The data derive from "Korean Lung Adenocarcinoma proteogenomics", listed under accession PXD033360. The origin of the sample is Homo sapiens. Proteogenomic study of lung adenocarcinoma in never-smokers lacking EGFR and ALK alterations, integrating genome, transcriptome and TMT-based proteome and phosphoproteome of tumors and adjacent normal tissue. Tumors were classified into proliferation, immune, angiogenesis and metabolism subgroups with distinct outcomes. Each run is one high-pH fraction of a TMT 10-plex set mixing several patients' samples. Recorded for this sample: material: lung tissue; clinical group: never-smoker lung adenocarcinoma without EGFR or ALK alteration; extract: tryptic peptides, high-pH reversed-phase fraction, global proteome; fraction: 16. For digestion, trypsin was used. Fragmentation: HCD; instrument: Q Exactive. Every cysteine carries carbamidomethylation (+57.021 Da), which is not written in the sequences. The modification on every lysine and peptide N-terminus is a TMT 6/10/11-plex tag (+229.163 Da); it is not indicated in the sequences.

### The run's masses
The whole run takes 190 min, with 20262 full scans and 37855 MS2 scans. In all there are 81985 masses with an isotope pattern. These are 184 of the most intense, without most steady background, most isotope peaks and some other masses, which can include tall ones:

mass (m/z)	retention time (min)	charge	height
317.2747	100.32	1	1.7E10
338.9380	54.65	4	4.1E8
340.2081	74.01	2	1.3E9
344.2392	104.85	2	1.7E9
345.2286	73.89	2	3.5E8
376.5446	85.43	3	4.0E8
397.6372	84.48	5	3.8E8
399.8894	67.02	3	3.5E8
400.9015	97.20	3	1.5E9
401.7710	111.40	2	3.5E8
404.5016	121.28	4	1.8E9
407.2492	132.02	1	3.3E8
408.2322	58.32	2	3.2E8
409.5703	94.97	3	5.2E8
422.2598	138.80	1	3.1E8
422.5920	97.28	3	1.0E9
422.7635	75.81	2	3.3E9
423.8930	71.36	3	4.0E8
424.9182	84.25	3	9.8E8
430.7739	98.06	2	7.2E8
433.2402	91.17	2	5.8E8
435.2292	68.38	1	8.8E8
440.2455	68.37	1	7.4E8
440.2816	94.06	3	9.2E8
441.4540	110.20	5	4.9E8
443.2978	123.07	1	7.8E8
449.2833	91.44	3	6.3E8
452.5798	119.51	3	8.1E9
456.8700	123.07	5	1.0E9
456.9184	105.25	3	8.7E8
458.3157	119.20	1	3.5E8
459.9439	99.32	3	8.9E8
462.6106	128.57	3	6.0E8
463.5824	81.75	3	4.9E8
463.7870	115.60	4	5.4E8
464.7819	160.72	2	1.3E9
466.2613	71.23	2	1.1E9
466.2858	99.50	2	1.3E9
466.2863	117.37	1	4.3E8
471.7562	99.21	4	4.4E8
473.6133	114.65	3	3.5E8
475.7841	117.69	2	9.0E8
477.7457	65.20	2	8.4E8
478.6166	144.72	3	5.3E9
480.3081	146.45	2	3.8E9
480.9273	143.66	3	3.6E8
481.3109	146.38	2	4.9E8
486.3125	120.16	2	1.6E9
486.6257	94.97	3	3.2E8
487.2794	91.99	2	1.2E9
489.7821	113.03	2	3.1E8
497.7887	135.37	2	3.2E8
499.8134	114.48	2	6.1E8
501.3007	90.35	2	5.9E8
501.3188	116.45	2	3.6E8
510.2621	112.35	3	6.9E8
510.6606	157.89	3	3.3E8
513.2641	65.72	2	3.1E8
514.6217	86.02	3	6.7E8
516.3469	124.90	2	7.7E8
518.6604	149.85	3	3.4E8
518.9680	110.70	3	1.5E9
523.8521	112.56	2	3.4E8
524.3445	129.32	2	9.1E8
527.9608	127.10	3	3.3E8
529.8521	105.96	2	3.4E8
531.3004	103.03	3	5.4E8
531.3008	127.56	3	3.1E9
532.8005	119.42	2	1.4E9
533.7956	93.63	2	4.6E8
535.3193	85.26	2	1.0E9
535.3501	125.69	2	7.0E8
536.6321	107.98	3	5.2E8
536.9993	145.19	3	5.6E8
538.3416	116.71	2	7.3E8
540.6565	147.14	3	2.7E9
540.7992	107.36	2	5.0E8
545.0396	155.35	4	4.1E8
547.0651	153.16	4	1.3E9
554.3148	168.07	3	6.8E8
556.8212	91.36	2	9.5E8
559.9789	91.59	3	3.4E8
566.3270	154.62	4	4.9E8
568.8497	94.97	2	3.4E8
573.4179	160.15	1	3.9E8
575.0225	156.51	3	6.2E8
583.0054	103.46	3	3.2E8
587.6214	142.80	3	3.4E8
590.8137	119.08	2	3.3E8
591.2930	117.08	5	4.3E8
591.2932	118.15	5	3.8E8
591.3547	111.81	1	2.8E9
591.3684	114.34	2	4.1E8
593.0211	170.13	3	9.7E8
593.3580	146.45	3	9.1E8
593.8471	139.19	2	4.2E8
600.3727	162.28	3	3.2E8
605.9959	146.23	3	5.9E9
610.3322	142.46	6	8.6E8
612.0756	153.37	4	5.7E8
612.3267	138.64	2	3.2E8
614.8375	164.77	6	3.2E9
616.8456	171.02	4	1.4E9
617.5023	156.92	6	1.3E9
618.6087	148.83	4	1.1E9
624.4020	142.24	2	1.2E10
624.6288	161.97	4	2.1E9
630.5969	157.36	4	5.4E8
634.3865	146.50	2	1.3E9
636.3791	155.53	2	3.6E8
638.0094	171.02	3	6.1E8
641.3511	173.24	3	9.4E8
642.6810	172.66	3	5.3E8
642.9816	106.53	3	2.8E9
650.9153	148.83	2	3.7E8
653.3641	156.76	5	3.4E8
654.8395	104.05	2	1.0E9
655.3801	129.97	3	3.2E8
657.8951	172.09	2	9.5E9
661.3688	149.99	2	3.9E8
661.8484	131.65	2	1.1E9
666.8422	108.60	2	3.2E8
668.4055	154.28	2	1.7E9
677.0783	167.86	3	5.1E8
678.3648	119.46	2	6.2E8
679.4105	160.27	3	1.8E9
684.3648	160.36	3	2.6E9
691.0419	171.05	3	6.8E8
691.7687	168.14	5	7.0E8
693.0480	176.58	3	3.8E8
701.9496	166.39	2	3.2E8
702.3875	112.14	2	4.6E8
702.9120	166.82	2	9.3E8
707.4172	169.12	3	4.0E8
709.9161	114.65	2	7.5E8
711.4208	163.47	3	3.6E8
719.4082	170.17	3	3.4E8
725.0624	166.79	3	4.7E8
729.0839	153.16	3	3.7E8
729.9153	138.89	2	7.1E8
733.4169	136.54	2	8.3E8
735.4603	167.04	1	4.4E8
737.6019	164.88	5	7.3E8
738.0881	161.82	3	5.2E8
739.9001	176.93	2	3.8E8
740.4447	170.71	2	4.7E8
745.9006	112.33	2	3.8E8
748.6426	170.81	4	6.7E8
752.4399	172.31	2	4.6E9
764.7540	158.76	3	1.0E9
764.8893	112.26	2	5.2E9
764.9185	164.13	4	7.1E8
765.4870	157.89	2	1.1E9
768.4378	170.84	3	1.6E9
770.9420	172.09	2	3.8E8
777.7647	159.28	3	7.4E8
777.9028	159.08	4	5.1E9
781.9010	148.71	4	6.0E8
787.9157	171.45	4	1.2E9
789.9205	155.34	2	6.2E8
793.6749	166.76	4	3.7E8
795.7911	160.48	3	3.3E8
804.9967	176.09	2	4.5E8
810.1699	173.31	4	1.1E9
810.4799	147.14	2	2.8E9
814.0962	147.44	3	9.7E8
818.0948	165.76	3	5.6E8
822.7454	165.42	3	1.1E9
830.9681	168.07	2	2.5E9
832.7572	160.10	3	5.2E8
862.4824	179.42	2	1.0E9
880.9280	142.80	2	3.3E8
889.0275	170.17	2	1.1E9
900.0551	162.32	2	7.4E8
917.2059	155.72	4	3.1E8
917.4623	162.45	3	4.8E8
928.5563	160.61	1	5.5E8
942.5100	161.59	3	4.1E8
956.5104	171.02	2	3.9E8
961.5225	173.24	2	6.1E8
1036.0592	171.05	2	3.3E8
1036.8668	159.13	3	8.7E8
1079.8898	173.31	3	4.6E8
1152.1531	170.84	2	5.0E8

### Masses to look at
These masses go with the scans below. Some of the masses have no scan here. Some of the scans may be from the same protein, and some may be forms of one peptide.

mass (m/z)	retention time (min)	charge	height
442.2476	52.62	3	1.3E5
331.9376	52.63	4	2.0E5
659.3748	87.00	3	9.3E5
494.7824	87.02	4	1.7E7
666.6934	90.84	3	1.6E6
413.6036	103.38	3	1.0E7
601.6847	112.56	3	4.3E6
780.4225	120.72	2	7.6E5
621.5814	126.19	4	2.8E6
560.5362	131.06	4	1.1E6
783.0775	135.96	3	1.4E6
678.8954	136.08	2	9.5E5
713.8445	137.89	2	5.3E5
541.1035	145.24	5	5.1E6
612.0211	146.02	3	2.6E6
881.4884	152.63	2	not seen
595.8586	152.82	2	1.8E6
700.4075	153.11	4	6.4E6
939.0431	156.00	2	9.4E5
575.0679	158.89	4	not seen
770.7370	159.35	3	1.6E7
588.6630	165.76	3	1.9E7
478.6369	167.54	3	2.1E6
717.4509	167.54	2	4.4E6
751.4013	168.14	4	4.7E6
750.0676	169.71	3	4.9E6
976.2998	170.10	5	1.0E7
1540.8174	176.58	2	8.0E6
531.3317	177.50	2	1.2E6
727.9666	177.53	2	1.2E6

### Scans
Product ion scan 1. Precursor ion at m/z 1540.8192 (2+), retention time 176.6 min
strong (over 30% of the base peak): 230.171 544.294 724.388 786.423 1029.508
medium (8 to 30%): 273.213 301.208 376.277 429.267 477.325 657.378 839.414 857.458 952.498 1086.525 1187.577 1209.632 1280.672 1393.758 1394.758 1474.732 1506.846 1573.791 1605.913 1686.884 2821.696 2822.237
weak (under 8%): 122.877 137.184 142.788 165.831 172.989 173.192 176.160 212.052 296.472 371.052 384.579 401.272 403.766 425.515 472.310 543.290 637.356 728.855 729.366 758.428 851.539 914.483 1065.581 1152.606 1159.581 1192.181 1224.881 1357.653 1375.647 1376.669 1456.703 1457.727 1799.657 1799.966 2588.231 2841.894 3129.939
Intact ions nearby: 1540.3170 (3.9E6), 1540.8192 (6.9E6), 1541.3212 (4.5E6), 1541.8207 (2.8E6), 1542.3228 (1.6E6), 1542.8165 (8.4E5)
Likeliest peptide: AQDIEAGDGTTSVVIIAGSLLDSCTK isolated at M+1 [0.99]
Peak labels:
  376.28 y(1)
  477.33 y(2)
  637.36 y(3)
  724.39 y(4)
  839.41 y(5)
  952.50 y(6)
  1065.58 y(7)
  1152.61 y(8)
  1209.63 y(9)
  1280.67 y(10)
  1393.76 y(11)
  1506.85 y(12)
  1605.91 y(13)
  301.21 b(1)
  429.27 b(2)
  544.29 b(3)
  657.38 b(4)
  786.42 b(5)
  857.46 b(6)
  914.48 b(7)
  1029.51 b(8)
  1086.53 b(9)
  1187.58 b(10)
  1375.65 b(12)
  1474.73 b(13)
  1573.79 b(14)
  1686.88 b(15)
  1799.97 b(16)
  1357.65 b(12)-H2O
  1456.70 b(13)-H2O
  273.21 a(1)
  401.27 a(2)
  758.43 a(5)
  1159.58 a(10)
  230.17 intact tag
  1394.76 y(11) isotope

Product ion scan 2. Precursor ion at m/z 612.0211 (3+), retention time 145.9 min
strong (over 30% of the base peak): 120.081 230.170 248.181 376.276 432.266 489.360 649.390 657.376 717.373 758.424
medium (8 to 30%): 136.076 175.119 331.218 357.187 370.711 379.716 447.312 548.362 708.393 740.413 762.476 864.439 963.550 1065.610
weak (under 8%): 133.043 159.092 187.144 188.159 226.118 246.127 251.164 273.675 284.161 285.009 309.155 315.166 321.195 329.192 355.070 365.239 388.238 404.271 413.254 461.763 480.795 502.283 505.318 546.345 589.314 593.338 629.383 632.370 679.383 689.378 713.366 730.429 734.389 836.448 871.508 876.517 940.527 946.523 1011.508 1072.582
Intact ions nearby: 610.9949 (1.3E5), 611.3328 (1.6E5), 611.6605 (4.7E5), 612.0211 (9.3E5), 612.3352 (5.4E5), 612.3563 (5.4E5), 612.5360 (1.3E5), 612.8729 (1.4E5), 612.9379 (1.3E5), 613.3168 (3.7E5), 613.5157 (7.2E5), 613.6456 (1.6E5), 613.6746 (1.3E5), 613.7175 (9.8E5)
Likeliest peptide: TTPQTLSNLCLK [0.99]
Peak labels:
  376.28 y(1)
  489.36 y(2)
  649.39 y(3)
  762.48 y(4)
  876.52 y(5)
  963.55 y(6)
  331.22 b(1)
  432.27 b(2)
  657.38 b(4)
  758.42 b(5)
  871.51 b(6)
  1072.58 b(8)
  632.37 y(3)-NH3
  946.52 y(6)-NH3
  740.41 b(5)-H2O
  940.53 b(7)-H2O
  404.27 a(2)
  629.38 a(4)
  730.43 a(5)
  226.12 internal-PQ
  315.17 internal-LSN
  133.04 imm(C(cam))
  230.17 intact tag

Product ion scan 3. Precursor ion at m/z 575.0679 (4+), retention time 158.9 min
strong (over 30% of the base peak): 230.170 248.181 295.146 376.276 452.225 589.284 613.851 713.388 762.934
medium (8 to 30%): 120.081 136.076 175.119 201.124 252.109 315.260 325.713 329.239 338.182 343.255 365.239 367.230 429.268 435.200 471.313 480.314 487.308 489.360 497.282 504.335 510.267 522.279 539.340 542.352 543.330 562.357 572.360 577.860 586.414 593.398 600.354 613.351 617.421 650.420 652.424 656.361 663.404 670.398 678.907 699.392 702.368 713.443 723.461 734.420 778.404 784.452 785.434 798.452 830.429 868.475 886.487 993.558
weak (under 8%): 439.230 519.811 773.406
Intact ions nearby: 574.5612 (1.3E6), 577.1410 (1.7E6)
Likeliest peptide: LGAELIREDIQGALHNYR [0.99]
Peak labels:
  175.12 y(1)
  338.18 y(2)
  452.23 y(3)
  589.28 y(4)
  295.15 y(4)++
  702.37 y(5)
  773.41 y(6)
  830.43 y(7)
  343.26 b(1)
  471.31 b(3)
  600.35 b(4)
  713.44 b(5)
  613.85 b(9)++
  670.40 b(10)++
  734.42 b(11)++
  762.93 b(12)++
  798.45 b(13)++
  435.20 y(3)-NH3
  315.26 a(1)
  572.36 a(4)
  136.08 imm(Y)
  230.17 intact tag

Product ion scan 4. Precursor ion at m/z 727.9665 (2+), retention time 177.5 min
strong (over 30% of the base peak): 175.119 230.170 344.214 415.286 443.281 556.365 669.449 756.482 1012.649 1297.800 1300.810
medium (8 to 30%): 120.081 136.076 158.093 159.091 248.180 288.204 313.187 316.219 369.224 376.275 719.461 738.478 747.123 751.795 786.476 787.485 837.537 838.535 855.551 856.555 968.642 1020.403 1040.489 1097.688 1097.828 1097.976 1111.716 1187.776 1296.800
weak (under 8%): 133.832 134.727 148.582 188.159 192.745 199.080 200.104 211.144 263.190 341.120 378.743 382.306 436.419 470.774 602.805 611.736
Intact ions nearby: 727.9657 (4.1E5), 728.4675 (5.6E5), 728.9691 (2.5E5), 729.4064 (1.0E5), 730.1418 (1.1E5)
Likeliest peptide: NVLISVLQAIR [0.99]
Peak labels:
  175.12 y(1)
  288.20 y(2)
  786.48 y(7)
  1012.65 y(9)
  1111.72 y(10)
  344.21 b(1)
  443.28 b(2)
  556.37 b(3)
  669.45 b(4)
  756.48 b(5)
  855.55 b(6)
  968.64 b(7)
  158.09 y(1)-NH3
  738.48 b(5)-H2O
  837.54 b(6)-H2O
  316.22 a(1)
  415.29 a(2)
  719.46 p-NH3++
  200.10 internal-QA
  313.19 internal-LQA
  230.17 intact tag
  856.56 b(6) isotope

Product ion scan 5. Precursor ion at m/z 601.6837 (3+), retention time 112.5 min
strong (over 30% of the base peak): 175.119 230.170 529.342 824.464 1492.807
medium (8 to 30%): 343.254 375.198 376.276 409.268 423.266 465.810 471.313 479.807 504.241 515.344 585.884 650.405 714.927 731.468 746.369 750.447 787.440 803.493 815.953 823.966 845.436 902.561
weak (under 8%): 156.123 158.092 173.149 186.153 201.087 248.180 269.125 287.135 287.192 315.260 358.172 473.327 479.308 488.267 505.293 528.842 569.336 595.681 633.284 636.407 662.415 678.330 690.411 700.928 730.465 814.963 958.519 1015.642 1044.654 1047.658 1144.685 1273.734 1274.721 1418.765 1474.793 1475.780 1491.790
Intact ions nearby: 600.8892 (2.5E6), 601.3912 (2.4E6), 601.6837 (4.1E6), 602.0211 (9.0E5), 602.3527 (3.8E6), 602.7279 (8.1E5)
Likeliest peptide: GSNKLVIEEAER [0.99]
Peak labels:
  175.12 y(1)
  375.20 y(3)
  504.24 y(4)
  633.28 y(5)
  746.37 y(6)
  845.44 y(7)
  958.52 y(8)
  287.19 b(1)
  488.27 b(3)
  423.27 b(4)++
  479.81 b(5)++
  529.34 b(6)++
  585.88 b(7)++
  650.41 b(8)++
  714.93 b(9)++
  750.45 b(10)++
  814.96 b(11)++
  158.09 y(1)-NH3
  287.14 y(2)-NH3
  358.17 y(3)-NH3
  595.68 p-H2O+++
  230.17 intact tag

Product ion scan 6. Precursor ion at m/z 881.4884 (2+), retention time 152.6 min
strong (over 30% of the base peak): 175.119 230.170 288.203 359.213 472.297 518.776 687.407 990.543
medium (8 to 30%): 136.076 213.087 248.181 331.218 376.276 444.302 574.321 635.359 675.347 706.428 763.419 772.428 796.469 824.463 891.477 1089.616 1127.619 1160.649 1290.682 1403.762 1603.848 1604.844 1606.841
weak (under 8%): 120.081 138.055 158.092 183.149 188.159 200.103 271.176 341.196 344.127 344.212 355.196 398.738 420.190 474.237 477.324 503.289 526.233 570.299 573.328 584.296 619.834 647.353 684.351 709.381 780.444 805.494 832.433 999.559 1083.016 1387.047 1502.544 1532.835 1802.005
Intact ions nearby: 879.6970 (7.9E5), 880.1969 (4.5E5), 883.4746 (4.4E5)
Likeliest peptide: ELYQQVVAQADLR [0.99]
Peak labels:
  175.12 y(1)
  288.20 y(2)
  772.43 y(7)
  999.56 y(9)
  1127.62 y(10)
  1290.68 y(11)
  1403.76 y(12)
  359.21 b(1)
  472.30 b(2)
  635.36 b(3)
  763.42 b(4)
  891.48 b(5)
  990.54 b(6)
  1089.62 b(7)
  1160.65 b(8)
  158.09 y(1)-NH3
  271.18 y(2)-NH3
  331.22 a(1)
  444.30 a(2)
  200.10 internal-AQ
  420.19 internal-YQQ
  136.08 imm(Y)
  230.17 intact tag

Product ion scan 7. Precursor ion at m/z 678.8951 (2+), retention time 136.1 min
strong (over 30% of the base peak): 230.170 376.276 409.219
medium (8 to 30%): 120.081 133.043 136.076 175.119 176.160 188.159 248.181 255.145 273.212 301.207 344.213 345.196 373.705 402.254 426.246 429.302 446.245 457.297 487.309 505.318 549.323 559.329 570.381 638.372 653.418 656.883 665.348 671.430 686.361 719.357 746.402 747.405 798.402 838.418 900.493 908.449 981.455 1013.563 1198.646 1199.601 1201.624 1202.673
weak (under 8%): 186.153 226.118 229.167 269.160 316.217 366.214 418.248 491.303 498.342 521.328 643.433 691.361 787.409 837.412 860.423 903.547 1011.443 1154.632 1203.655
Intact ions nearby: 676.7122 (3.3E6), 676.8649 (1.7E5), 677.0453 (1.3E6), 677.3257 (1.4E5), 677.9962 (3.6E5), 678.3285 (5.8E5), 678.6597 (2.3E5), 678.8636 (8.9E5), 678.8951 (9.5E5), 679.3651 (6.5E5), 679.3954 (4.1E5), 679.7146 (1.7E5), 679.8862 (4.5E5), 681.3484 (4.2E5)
Likeliest peptide: NILTPYPGPR [0.99]
Peak labels:
  175.12 y(1)
  426.25 y(4)
  686.36 y(6)
  787.41 y(7)
  900.49 y(8)
  344.21 b(1)
  457.30 b(2)
  570.38 b(3)
  671.43 b(4)
  255.15 y(2)-NH3
  409.22 y(4)-NH3
  653.42 b(4)-H2O
  316.22 a(1)
  429.30 a(2)
  643.43 a(4)
  136.08 imm(Y)
  230.17 intact tag

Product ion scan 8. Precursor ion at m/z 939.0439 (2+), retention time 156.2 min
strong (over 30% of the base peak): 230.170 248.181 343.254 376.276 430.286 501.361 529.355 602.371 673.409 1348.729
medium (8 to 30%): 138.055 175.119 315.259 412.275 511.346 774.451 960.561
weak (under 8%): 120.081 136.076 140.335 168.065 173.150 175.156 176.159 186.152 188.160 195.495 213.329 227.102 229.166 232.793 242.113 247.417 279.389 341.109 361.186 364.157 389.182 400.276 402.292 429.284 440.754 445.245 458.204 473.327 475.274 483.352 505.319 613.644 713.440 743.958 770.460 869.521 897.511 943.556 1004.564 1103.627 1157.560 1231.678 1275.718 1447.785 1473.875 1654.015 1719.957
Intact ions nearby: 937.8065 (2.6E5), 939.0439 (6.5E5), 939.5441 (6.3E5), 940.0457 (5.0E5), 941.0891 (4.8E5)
Likeliest peptide: LSVPSGFSVTAPEK [0.99]
Peak labels:
  376.28 y(1)
  505.32 y(2)
  602.37 y(3)
  673.41 y(4)
  774.45 y(5)
  960.56 y(7)
  1348.73 y(11)
  343.25 b(1)
  430.29 b(2)
  529.36 b(3)
  713.44 b(5)
  770.46 b(6)
  1004.56 b(8)
  1103.63 b(9)
  1275.72 b(11)
  412.28 b(2)-H2O
  511.35 b(3)-H2O
  315.26 a(1)
  402.29 a(2)
  501.36 a(3)
  227.10 internal-PE
  242.11 internal-PSG
  389.18 internal-PSGF
  120.08 imm(F)
  230.17 intact tag

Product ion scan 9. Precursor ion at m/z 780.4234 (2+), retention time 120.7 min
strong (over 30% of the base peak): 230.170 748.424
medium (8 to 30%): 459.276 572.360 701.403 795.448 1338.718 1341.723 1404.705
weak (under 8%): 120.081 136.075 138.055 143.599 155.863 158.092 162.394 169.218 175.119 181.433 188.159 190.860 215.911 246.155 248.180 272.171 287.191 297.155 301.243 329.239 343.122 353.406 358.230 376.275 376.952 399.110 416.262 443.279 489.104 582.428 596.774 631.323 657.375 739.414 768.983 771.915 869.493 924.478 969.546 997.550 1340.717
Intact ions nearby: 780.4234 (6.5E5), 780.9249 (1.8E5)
Likeliest peptide: GATLEPAQLGM[Oxidation]AR [0.99]
Peak labels:
  175.12 y(1)
  246.16 y(2)
  287.19 b(1)
  358.23 b(2)
  459.28 b(3)
  572.36 b(4)
  701.40 b(5)
  869.49 b(7)
  997.55 b(8)
  158.09 y(1)-NH3
  795.45 y(8)-CH4SO
  748.42 p-CH4SO++
  771.92 p-NH3++
  297.16 internal-PAQ
  230.17 intact tag

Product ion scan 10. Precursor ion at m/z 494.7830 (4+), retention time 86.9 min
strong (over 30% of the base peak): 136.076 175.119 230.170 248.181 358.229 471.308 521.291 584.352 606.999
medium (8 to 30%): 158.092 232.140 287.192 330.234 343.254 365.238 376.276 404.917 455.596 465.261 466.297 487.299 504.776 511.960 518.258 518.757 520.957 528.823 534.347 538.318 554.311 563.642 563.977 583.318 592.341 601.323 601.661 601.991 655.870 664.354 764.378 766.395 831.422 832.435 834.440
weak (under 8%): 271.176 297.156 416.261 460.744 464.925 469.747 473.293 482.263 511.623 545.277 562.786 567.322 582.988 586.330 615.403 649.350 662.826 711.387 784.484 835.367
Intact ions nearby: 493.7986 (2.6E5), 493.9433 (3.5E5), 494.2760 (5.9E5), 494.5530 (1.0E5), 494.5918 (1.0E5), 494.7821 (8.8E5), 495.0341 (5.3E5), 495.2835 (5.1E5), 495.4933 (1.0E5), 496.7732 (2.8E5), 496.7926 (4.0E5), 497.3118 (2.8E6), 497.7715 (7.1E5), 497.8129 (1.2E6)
Likeliest peptide: GAYQDRDKPAQIR [0.99]
Peak labels:
  175.12 y(1)
  416.26 y(3)
  487.30 y(4)
  584.35 y(5)
  471.31 y(6)++
  528.82 y(7)++
  404.92 y(8)+++
  563.98 y(12)+++
  287.19 b(1)
  358.23 b(2)
  521.29 b(3)
  649.35 b(4)
  764.38 b(5)
  460.74 b(6)++
  518.26 b(7)++
  464.93 b(8)+++
  520.96 b(10)+++
  563.64 b(11)+++
  158.09 y(1)-NH3
  271.18 y(2)-NH3
  567.32 y(5)-NH3
  655.87 y(9)-NH3++
  330.23 a(2)
  297.16 internal-PAQ
  473.29 internal-DK
  136.08 imm(Y)
  230.17 intact tag
  518.76 b(7)++ isotope

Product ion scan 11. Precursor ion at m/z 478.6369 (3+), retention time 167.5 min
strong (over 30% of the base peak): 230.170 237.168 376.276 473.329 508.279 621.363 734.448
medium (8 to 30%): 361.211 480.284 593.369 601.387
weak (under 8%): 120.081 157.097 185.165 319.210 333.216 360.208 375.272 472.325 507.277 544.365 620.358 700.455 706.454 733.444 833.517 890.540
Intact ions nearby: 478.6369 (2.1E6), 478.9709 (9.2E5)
Likeliest peptide: MFLLVGAPK [0.99]
Peak labels:
  376.28 y(1)
  473.33 y(2)
  237.17 y(2)++
  544.37 y(3)
  601.39 y(4)
  700.46 y(5)
  361.21 b(1)
  508.28 b(2)
  621.36 b(3)
  734.45 b(4)
  833.52 b(5)
  890.54 b(6)
  333.22 a(1)
  480.28 a(2)
  593.37 a(3)
  706.45 a(4)
  157.10 internal-VG
  120.08 imm(F)
  230.17 intact tag

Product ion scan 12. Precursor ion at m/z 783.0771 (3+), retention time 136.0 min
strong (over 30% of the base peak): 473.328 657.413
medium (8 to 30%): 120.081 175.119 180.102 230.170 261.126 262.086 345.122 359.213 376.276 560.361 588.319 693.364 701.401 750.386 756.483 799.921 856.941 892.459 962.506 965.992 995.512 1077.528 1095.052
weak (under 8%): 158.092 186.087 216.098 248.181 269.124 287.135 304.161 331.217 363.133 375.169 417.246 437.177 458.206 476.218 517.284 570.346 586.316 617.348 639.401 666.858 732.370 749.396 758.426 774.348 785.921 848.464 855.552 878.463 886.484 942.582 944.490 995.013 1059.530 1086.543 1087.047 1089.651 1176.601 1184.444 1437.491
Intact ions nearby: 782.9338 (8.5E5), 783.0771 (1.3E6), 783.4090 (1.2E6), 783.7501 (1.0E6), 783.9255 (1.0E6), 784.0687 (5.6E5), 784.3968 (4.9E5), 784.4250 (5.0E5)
Likeliest peptide: ETGAIGQERVDNVNAFIER [0.99]
Peak labels:
  175.12 y(1)
  304.16 y(2)
  417.25 y(3)
  749.40 y(6)
  848.46 y(7)
  962.51 y(8)
  1077.53 y(9)
  1176.60 y(10)
  666.86 y(11)++
  944.49 y(17)++
  995.01 y(18)++
  359.21 b(1)
  517.28 b(3)
  588.32 b(4)
  701.40 b(5)
  758.43 b(6)
  886.48 b(7)
  586.32 b(9)++
  693.36 b(11)++
  750.39 b(12)++
  799.92 b(13)++
  856.94 b(14)++
  892.46 b(15)++
  965.99 b(16)++
  1087.05 b(18)++
  158.09 y(1)-NH3
  287.14 y(2)-NH3
  732.37 y(6)-NH3
  1059.53 y(9)-H2O
  331.22 a(1)
  120.08 imm(F)
  230.17 intact tag
  995.51 y(18)++ isotope

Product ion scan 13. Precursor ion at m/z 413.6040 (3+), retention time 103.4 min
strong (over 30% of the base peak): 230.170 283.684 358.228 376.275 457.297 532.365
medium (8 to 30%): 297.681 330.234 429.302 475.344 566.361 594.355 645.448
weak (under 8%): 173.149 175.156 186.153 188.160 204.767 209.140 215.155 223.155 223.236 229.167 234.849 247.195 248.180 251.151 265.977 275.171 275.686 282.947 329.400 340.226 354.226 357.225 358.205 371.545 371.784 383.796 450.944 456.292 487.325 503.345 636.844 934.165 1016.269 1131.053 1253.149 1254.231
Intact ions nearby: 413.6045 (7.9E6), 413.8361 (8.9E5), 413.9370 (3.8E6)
Likeliest peptide: QVHLGVK [0.99]
Peak labels:
  376.28 y(1)
  475.34 y(2)
  532.37 y(3)
  645.45 y(4)
  358.23 b(1)
  457.30 b(2)
  594.36 b(3)
  297.68 b(3)++
  354.23 b(4)++
  330.23 a(1)
  429.30 a(2)
  566.36 a(3)
  223.16 internal-HL-CO
  251.15 internal-HL
  230.17 intact tag

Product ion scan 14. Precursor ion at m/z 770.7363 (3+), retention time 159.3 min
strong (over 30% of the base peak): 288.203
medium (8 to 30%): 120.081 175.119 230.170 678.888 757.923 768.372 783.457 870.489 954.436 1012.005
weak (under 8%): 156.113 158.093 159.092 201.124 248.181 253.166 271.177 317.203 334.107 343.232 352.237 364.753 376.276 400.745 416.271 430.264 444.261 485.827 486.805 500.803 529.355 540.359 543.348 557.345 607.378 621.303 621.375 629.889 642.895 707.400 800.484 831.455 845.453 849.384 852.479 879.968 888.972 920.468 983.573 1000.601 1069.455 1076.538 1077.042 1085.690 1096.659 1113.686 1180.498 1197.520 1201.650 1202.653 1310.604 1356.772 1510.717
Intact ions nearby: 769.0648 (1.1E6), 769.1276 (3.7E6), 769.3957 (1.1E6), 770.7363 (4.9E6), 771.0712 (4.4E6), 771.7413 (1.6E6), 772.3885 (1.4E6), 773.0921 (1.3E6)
Likeliest peptide: SVIRDSLLQDGEFSMDLR [0.99]
Peak labels:
  175.12 y(1)
  288.20 y(2)
  621.30 y(5)
  768.37 y(6)
  954.44 y(8)
  1069.46 y(9)
  1197.52 y(10)
  1310.60 y(11)
  1510.72 y(13)
  317.20 b(1)
  416.27 b(2)
  529.36 b(3)
  343.23 b(4)++
  800.48 b(5)
  400.75 b(5)++
  444.26 b(6)++
  1000.60 b(7)
  500.80 b(7)++
  1113.69 b(8)
  557.35 b(8)++
  621.38 b(9)++
  1356.77 b(10)
  678.89 b(10)++
  707.40 b(11)++
  845.45 b(13)++
  888.97 b(14)++
  1012.01 b(16)++
  158.09 y(1)-NH3
  271.18 y(2)-NH3
  1180.50 y(10)-NH3
  783.46 b(5)-NH3
  870.49 b(6)-NH3
  983.57 b(7)-NH3
  1096.66 b(8)-NH3
  879.97 b(14)-H2O++
  1085.69 a(8)
  201.12 internal-SL
  334.11 internal-SMD
  120.08 imm(F)
  230.17 intact tag

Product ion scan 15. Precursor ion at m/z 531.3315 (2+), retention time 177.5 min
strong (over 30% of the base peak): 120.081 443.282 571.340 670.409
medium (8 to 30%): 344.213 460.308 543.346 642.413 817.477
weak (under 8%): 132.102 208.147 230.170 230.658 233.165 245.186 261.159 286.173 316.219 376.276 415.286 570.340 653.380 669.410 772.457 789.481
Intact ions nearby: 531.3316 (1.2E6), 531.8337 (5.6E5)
Likeliest peptide: NVQVFLI [0.99]
Peak labels:
  132.10 y(1)
  245.19 y(2)
  344.21 b(1)
  443.28 b(2)
  571.34 b(3)
  670.41 b(4)
  817.48 b(5)
  653.38 b(4)-NH3
  316.22 a(1)
  415.29 a(2)
  543.35 a(3)
  642.41 a(4)
  789.48 a(5)
  233.17 internal-FL-CO
  261.16 internal-FL
  120.08 imm(F)
  230.17 intact tag

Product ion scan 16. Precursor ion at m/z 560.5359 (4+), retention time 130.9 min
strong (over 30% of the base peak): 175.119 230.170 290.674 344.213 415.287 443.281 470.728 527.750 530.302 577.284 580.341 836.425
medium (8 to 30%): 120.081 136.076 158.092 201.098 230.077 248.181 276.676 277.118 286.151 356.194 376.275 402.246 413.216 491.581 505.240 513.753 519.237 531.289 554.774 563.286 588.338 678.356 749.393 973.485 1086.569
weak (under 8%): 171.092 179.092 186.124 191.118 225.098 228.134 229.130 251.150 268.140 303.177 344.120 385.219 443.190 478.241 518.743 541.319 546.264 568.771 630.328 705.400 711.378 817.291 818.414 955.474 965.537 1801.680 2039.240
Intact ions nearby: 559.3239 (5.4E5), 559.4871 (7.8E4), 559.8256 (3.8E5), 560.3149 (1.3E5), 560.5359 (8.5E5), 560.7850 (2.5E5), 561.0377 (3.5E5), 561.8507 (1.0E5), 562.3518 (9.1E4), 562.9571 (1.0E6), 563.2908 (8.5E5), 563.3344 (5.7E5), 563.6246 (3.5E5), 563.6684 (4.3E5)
Likeliest peptide: NVHMNDNVLHSAFEVGAR [0.99]
Peak labels:
  175.12 y(1)
  303.18 y(3)
  402.25 y(4)
  531.29 y(5)
  678.36 y(6)
  749.39 y(7)
  836.43 y(8)
  973.49 y(9)
  1086.57 y(10)
  344.21 b(1)
  443.28 b(2)
  580.34 b(3)
  290.67 b(3)++
  711.38 b(4)
  356.19 b(4)++
  413.22 b(5)++
  470.73 b(6)++
  527.75 b(7)++
  577.28 b(8)++
  158.09 y(1)-NH3
  229.13 y(2)-NH3
  286.15 y(3)-NH3
  385.22 y(4)-NH3
  818.41 y(8)-H2O
  955.47 y(9)-H2O
  478.24 y(9)-H2O++
  518.74 b(7)-H2O++
  519.24 b(7)-NH3++
  568.77 b(8)-NH3++
  415.29 a(2)
  225.10 internal-HS
  228.13 internal-VGA
  230.08 internal-ND
  251.15 internal-LH
  277.12 internal-FE
  344.12 internal-NDN
  443.19 internal-NDNV
  120.08 imm(F)
  230.17 intact tag

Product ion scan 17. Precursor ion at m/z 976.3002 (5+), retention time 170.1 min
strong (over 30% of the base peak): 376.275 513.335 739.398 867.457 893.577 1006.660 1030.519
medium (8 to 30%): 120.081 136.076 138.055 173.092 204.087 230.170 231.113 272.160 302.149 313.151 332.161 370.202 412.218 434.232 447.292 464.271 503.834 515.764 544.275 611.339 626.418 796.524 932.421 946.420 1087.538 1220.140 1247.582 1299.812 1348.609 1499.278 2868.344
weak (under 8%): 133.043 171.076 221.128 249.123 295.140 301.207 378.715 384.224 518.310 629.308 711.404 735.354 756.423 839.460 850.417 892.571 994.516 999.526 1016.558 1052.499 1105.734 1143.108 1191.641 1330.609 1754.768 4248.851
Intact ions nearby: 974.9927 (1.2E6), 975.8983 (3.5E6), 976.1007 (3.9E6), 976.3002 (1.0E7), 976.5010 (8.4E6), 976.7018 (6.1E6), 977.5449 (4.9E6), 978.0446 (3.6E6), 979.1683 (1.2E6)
Likeliest peptide: AYFQQYGCTFTAVIPTNVFGPHDNFN[Deamidated]IEDGHVLPGLIHK isolated at M+1 [0.40]; or AYFQQYGCTFTAVIPTNVFGPHDN[Deamidated]FNIEDGHVLPGLIHK isolated at M+1 [0.40]
Peak labels under the best match:
  376.28 y(1)
  513.34 y(2)
  626.42 y(3)
  796.52 y(5)
  893.58 y(6)
  447.29 y(6)++
  1006.66 y(7)
  503.83 y(7)++
  1105.73 y(8)
  1299.81 y(10)
  1143.11 y(18)++
  1220.14 y(20)++
  1499.28 y(25)++
  301.21 b(1)
  464.27 b(2)
  611.34 b(3)
  739.40 b(4)
  867.46 b(5)
  1030.52 b(6)
  1087.54 b(7)
  1247.58 b(8)
  1348.61 b(9)
  1330.61 b(9)-H2O
  711.40 a(4)
  839.46 a(5)
  173.09 internal-TA
  221.13 internal-TF-CO
  231.11 internal-TF-H2O
  249.12 internal-TF
  272.16 internal-TAV
  295.14 internal-PTN-H2O
  302.15 internal-FGP
  313.15 internal-PTN
  412.22 internal-PTNV
  518.31 internal-PGLIH
  120.08 imm(F)
  133.04 imm(C(cam))
  136.08 imm(Y)
  230.17 intact tag

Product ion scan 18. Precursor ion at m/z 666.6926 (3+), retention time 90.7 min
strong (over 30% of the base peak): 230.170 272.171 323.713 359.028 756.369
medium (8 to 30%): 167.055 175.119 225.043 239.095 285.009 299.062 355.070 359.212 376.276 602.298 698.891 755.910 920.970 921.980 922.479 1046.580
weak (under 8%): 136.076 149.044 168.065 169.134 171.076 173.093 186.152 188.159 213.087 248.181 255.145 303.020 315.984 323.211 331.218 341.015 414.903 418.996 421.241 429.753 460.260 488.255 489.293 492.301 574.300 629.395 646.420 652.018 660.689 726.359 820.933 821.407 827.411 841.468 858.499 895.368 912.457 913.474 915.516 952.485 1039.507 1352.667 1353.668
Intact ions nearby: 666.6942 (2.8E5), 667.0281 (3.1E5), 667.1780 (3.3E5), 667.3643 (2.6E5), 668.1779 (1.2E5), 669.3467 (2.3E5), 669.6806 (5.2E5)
Likeliest peptide: EEGGPGPVSTPDNRK [0.99]
Peak labels:
  376.28 y(1)
  646.42 y(3)
  323.71 y(3)++
  858.50 y(5)
  429.75 y(5)++
  1046.58 y(7)
  698.89 y(11)++
  755.91 y(13)++
  359.21 b(1)
  488.26 b(2)
  602.30 b(4)
  756.37 b(6)
  952.49 b(8)
  629.40 y(3)-NH3
  841.47 y(5)-NH3
  421.24 y(5)-NH3++
  331.22 a(1)
  460.26 a(2)
  574.30 a(4)
  660.69 p-H2O+++
  230.17 intact tag

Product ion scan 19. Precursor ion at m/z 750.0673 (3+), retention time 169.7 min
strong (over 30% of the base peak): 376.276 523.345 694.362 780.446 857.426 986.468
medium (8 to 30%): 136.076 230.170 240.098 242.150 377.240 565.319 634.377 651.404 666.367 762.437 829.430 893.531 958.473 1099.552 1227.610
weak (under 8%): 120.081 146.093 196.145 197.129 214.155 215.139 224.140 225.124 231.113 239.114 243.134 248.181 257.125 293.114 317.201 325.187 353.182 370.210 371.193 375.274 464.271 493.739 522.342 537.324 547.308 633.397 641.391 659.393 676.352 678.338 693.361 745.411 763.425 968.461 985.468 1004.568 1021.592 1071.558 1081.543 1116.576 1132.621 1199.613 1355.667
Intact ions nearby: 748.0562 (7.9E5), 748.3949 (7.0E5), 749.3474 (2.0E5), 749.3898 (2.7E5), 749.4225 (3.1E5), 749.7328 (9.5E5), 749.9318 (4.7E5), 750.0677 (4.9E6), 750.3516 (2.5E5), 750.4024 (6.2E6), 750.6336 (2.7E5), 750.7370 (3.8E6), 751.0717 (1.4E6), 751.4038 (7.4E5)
Likeliest peptide: FSTEYELQQLEQFK [0.99]
Peak labels:
  376.28 y(1)
  523.35 y(2)
  651.40 y(3)
  780.45 y(4)
  893.53 y(5)
  1021.59 y(6)
  377.24 b(1)
  464.27 b(2)
  565.32 b(3)
  694.36 b(4)
  857.43 b(5)
  986.47 b(6)
  1099.55 b(7)
  1227.61 b(8)
  1355.67 b(9)
  633.40 y(3)-H2O
  634.38 y(3)-NH3
  762.44 y(4)-H2O
  763.43 y(4)-NH3
  1004.57 y(6)-NH3
  1132.62 y(7)-NH3
  547.31 b(3)-H2O
  676.35 b(4)-H2O
  968.46 b(6)-H2O
  1081.54 b(7)-H2O
  537.32 a(3)
  666.37 a(4)
  829.43 a(5)
  958.47 a(6)
  1071.56 a(7)
  1199.61 a(8)
  214.16 internal-LQ-CO
  215.14 internal-EL-CO
  225.12 internal-EL-H2O
  242.15 internal-LQ
  243.13 internal-EL
  257.13 internal-QQ
  293.11 internal-EY
  353.18 internal-ELQ-H2O
  370.21 internal-LQQ
  371.19 internal-ELQ
  120.08 imm(F)
  136.08 imm(Y)
  230.17 intact tag

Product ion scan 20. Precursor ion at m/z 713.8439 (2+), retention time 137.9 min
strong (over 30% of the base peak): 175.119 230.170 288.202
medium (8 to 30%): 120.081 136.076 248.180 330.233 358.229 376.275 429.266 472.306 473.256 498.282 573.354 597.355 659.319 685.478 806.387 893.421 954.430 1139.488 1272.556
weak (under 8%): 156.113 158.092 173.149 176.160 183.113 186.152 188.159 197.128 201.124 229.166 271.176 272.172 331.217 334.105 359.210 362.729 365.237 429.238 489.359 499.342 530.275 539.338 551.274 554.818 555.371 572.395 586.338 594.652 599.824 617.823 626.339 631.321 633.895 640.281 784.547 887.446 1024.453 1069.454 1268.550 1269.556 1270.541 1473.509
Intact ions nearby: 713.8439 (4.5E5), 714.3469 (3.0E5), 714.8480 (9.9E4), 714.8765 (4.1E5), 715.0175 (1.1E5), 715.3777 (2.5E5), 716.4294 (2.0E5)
Relative to scan 14, the neutral mass is about 883.51 Da lighter. The peaks in common include that scan's y(1), y(2), y(8) and y(9). Shifted by that mass: scan 14's b(10) to 473.26 (b(2) here).
Likeliest peptide: QDGEFSMDLR [0.99]
Peak labels:
  175.12 y(1)
  288.20 y(2)
  954.43 y(8)
  1069.45 y(9)
  358.23 b(1)
  473.26 b(2)
  530.28 b(3)
  659.32 b(4)
  806.39 b(5)
  893.42 b(6)
  1024.45 b(7)
  1139.49 b(8)
  158.09 y(1)-NH3
  271.18 y(2)-NH3
  330.23 a(1)
  631.32 a(4)
  334.11 internal-SMD
  120.08 imm(F)
  230.17 intact tag

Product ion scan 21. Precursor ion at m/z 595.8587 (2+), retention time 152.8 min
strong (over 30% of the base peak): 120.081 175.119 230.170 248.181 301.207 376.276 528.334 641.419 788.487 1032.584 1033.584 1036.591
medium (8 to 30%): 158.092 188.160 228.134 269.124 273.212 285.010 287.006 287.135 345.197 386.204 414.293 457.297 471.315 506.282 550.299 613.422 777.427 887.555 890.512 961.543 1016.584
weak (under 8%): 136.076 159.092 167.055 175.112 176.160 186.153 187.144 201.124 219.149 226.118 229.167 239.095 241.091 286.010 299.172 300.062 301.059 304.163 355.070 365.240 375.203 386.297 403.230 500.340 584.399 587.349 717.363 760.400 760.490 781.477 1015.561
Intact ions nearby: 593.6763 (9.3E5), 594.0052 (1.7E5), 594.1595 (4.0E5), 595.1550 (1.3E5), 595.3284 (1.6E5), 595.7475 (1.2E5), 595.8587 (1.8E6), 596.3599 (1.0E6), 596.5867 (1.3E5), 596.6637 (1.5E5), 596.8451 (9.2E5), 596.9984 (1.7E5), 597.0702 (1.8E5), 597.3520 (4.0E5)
Likeliest peptide: ALNIFVER [0.99]
Peak labels:
  175.12 y(1)
  304.16 y(2)
  403.23 y(3)
  550.30 y(4)
  777.43 y(6)
  890.51 y(7)
  301.21 b(1)
  414.29 b(2)
  528.33 b(3)
  641.42 b(4)
  788.49 b(5)
  887.56 b(6)
  158.09 y(1)-NH3
  287.14 y(2)-NH3
  386.20 y(3)-NH3
  760.40 y(6)-NH3
  273.21 a(1)
  386.30 a(2)
  500.34 a(3)
  613.42 a(4)
  760.49 a(5)
  587.35 p-NH3++
  228.13 internal-LN
  375.20 internal-NIF
  120.08 imm(F)
  230.17 intact tag

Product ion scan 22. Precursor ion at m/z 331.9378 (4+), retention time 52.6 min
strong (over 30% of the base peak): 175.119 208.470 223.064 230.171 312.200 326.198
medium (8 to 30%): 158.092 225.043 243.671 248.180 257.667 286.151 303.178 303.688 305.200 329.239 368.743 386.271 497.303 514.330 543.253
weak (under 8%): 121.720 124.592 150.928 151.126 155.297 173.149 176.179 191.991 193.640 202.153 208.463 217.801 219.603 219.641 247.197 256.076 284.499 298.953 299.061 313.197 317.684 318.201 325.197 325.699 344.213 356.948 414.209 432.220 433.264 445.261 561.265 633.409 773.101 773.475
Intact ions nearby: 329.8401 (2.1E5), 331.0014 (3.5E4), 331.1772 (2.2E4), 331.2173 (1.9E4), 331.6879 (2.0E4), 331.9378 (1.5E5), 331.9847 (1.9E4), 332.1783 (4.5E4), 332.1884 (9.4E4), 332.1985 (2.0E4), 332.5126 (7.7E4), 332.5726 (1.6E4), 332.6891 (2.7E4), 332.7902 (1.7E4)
Likeliest peptide: RQHLEEQR [0.99]
Peak labels:
  175.12 y(1)
  303.18 y(2)
  432.22 y(3)
  561.27 y(4)
  386.27 b(1)
  193.64 b(1)++
  514.33 b(2)
  257.67 b(2)++
  326.20 b(3)++
  217.80 b(3)+++
  158.09 y(1)-NH3
  286.15 y(2)-NH3
  414.21 y(3)-H2O
  543.25 y(4)-H2O
  497.30 b(2)-NH3
  317.68 b(3)-NH3++
  230.17 intact tag

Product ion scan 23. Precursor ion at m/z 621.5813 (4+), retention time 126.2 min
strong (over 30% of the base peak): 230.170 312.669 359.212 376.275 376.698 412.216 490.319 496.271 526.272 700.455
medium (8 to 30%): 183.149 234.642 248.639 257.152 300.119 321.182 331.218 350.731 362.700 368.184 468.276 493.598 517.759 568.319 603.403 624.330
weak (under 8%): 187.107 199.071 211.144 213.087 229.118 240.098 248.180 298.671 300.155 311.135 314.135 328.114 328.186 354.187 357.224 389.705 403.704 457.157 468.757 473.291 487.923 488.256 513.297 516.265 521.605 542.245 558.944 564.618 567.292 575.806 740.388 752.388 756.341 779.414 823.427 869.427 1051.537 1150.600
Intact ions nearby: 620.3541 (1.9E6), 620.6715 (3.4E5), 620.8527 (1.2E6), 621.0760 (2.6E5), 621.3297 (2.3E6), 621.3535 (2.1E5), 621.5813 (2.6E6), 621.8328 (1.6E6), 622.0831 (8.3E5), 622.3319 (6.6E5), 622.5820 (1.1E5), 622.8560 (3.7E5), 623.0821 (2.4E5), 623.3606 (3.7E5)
Likeliest peptide: EHQQALDVLDM[Oxidation]EEPINK [0.90]
Peak labels:
  376.28 y(1)
  490.32 y(2)
  603.40 y(3)
  700.46 y(4)
  350.73 y(4)++
  359.21 b(1)
  496.27 b(2)
  248.64 b(2)++
  624.33 b(3)
  312.67 b(3)++
  752.39 b(4)
  376.70 b(4)++
  823.43 b(5)
  412.22 b(5)++
  468.76 b(6)++
  1051.54 b(7)
  526.27 b(7)++
  1150.60 b(8)
  575.81 b(8)++
  473.29 y(2)-NH3
  368.18 b(4)-NH3++
  403.70 b(5)-NH3++
  517.76 b(7)-NH3++
  567.29 b(8)-NH3++
  331.22 a(1)
  468.28 a(2)
  183.15 internal-PI-CO
  211.14 internal-PI
  229.12 internal-LD
  300.16 internal-ALD
  328.19 internal-LDV
  230.17 intact tag

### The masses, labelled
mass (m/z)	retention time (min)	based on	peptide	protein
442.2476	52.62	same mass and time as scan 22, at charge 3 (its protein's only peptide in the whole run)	RQHLEEQR	FAM50B (rests on one peptide)
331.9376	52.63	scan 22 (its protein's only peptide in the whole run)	RQHLEEQR	FAM50B (rests on one peptide)
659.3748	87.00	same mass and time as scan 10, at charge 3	GAYQDRDKPAQIR	CCT4
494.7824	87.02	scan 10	GAYQDRDKPAQIR	CCT4
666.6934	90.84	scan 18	EEGGPGPVSTPDNRK	RNF40
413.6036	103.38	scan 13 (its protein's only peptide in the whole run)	QVHLGVK	CPM (rests on one peptide)
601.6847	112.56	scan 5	GSNKLVIEEAER	CCT4
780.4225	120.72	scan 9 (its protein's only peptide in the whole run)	GATLEPAQLGM[Oxidation]AR	TAPBPL (rests on one peptide)
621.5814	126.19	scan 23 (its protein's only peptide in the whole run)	EHQQALDVLDM[Oxidation]EEPINK	CDC16 (rests on one peptide)
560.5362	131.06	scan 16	NVHMNDNVLHSAFEVGAR	GFUS
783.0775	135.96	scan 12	ETGAIGQERVDNVNAFIER	SPTB
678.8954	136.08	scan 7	NILTPYPGPR	EPS8L1
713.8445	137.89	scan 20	QDGEFSMDLR	PFN1
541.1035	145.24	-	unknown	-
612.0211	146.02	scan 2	TTPQTLSNLCLK	AGO2
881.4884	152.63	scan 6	ELYQQVVAQADLR	SPTB
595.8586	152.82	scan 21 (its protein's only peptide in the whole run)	ALNIFVER	PRKAG2 (rests on one peptide)
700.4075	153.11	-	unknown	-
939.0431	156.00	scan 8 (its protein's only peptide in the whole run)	LSVPSGFSVTAPEK	SLC4A2 (rests on one peptide)
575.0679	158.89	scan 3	LGAELIREDIQGALHNYR	EPS8L1
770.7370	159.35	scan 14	SVIRDSLLQDGEFSMDLR	PFN1
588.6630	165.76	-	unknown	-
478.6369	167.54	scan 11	MFLLVGAPK	ITGAV
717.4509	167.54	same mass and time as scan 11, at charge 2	MFLLVGAPK	ITGAV
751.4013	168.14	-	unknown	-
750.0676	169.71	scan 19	FSTEYELQQLEQFK	ANPEP
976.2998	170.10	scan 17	AYFQQYGCTFTAVIPTNVFGPHDNFN[Deamidated]IEDGHVLPGLIHK isolated at M+1 (uncertain)	GFUS
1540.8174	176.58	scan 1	AQDIEAGDGTTSVVIIAGSLLDSCTK isolated at M+1	CCT4
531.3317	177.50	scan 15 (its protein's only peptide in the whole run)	NVQVFLI	PSPH (or a close relative) (rests on one peptide)
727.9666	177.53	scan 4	NVLISVLQAIR	CYFIP2

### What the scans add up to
- Scans 1, 5 and 10: 3 peptides of T-complex protein 1 subunit delta (CCT4, P50991). These scans cover residues 22-34, 97-122 and 392-403 of its 539 residues.
- Scans 3 and 7: 2 peptides of Epidermal growth factor receptor kinase substrate 8-like protein 1 (EPS8L1, Q8TE68). These scans cover residues 142-159 and 530-539 of its 723 residues.
- Scans 6 and 12: 2 peptides of Spectrin beta chain, erythrocytic (SPTB, P11277). These scans cover residues 828-840 and 1738-1756 of its 2137 residues.
- Scans 14 and 20: 2 peptides of Profilin-1 (PFN1, P07737). These scans cover residues 72-89 of its 140 residues.
- Scans 16 and 17: 2 peptides of GDP-L-fucose synthase (GFUS, Q13630). These scans cover residues 90-107 and 156-194 of its 321 residues.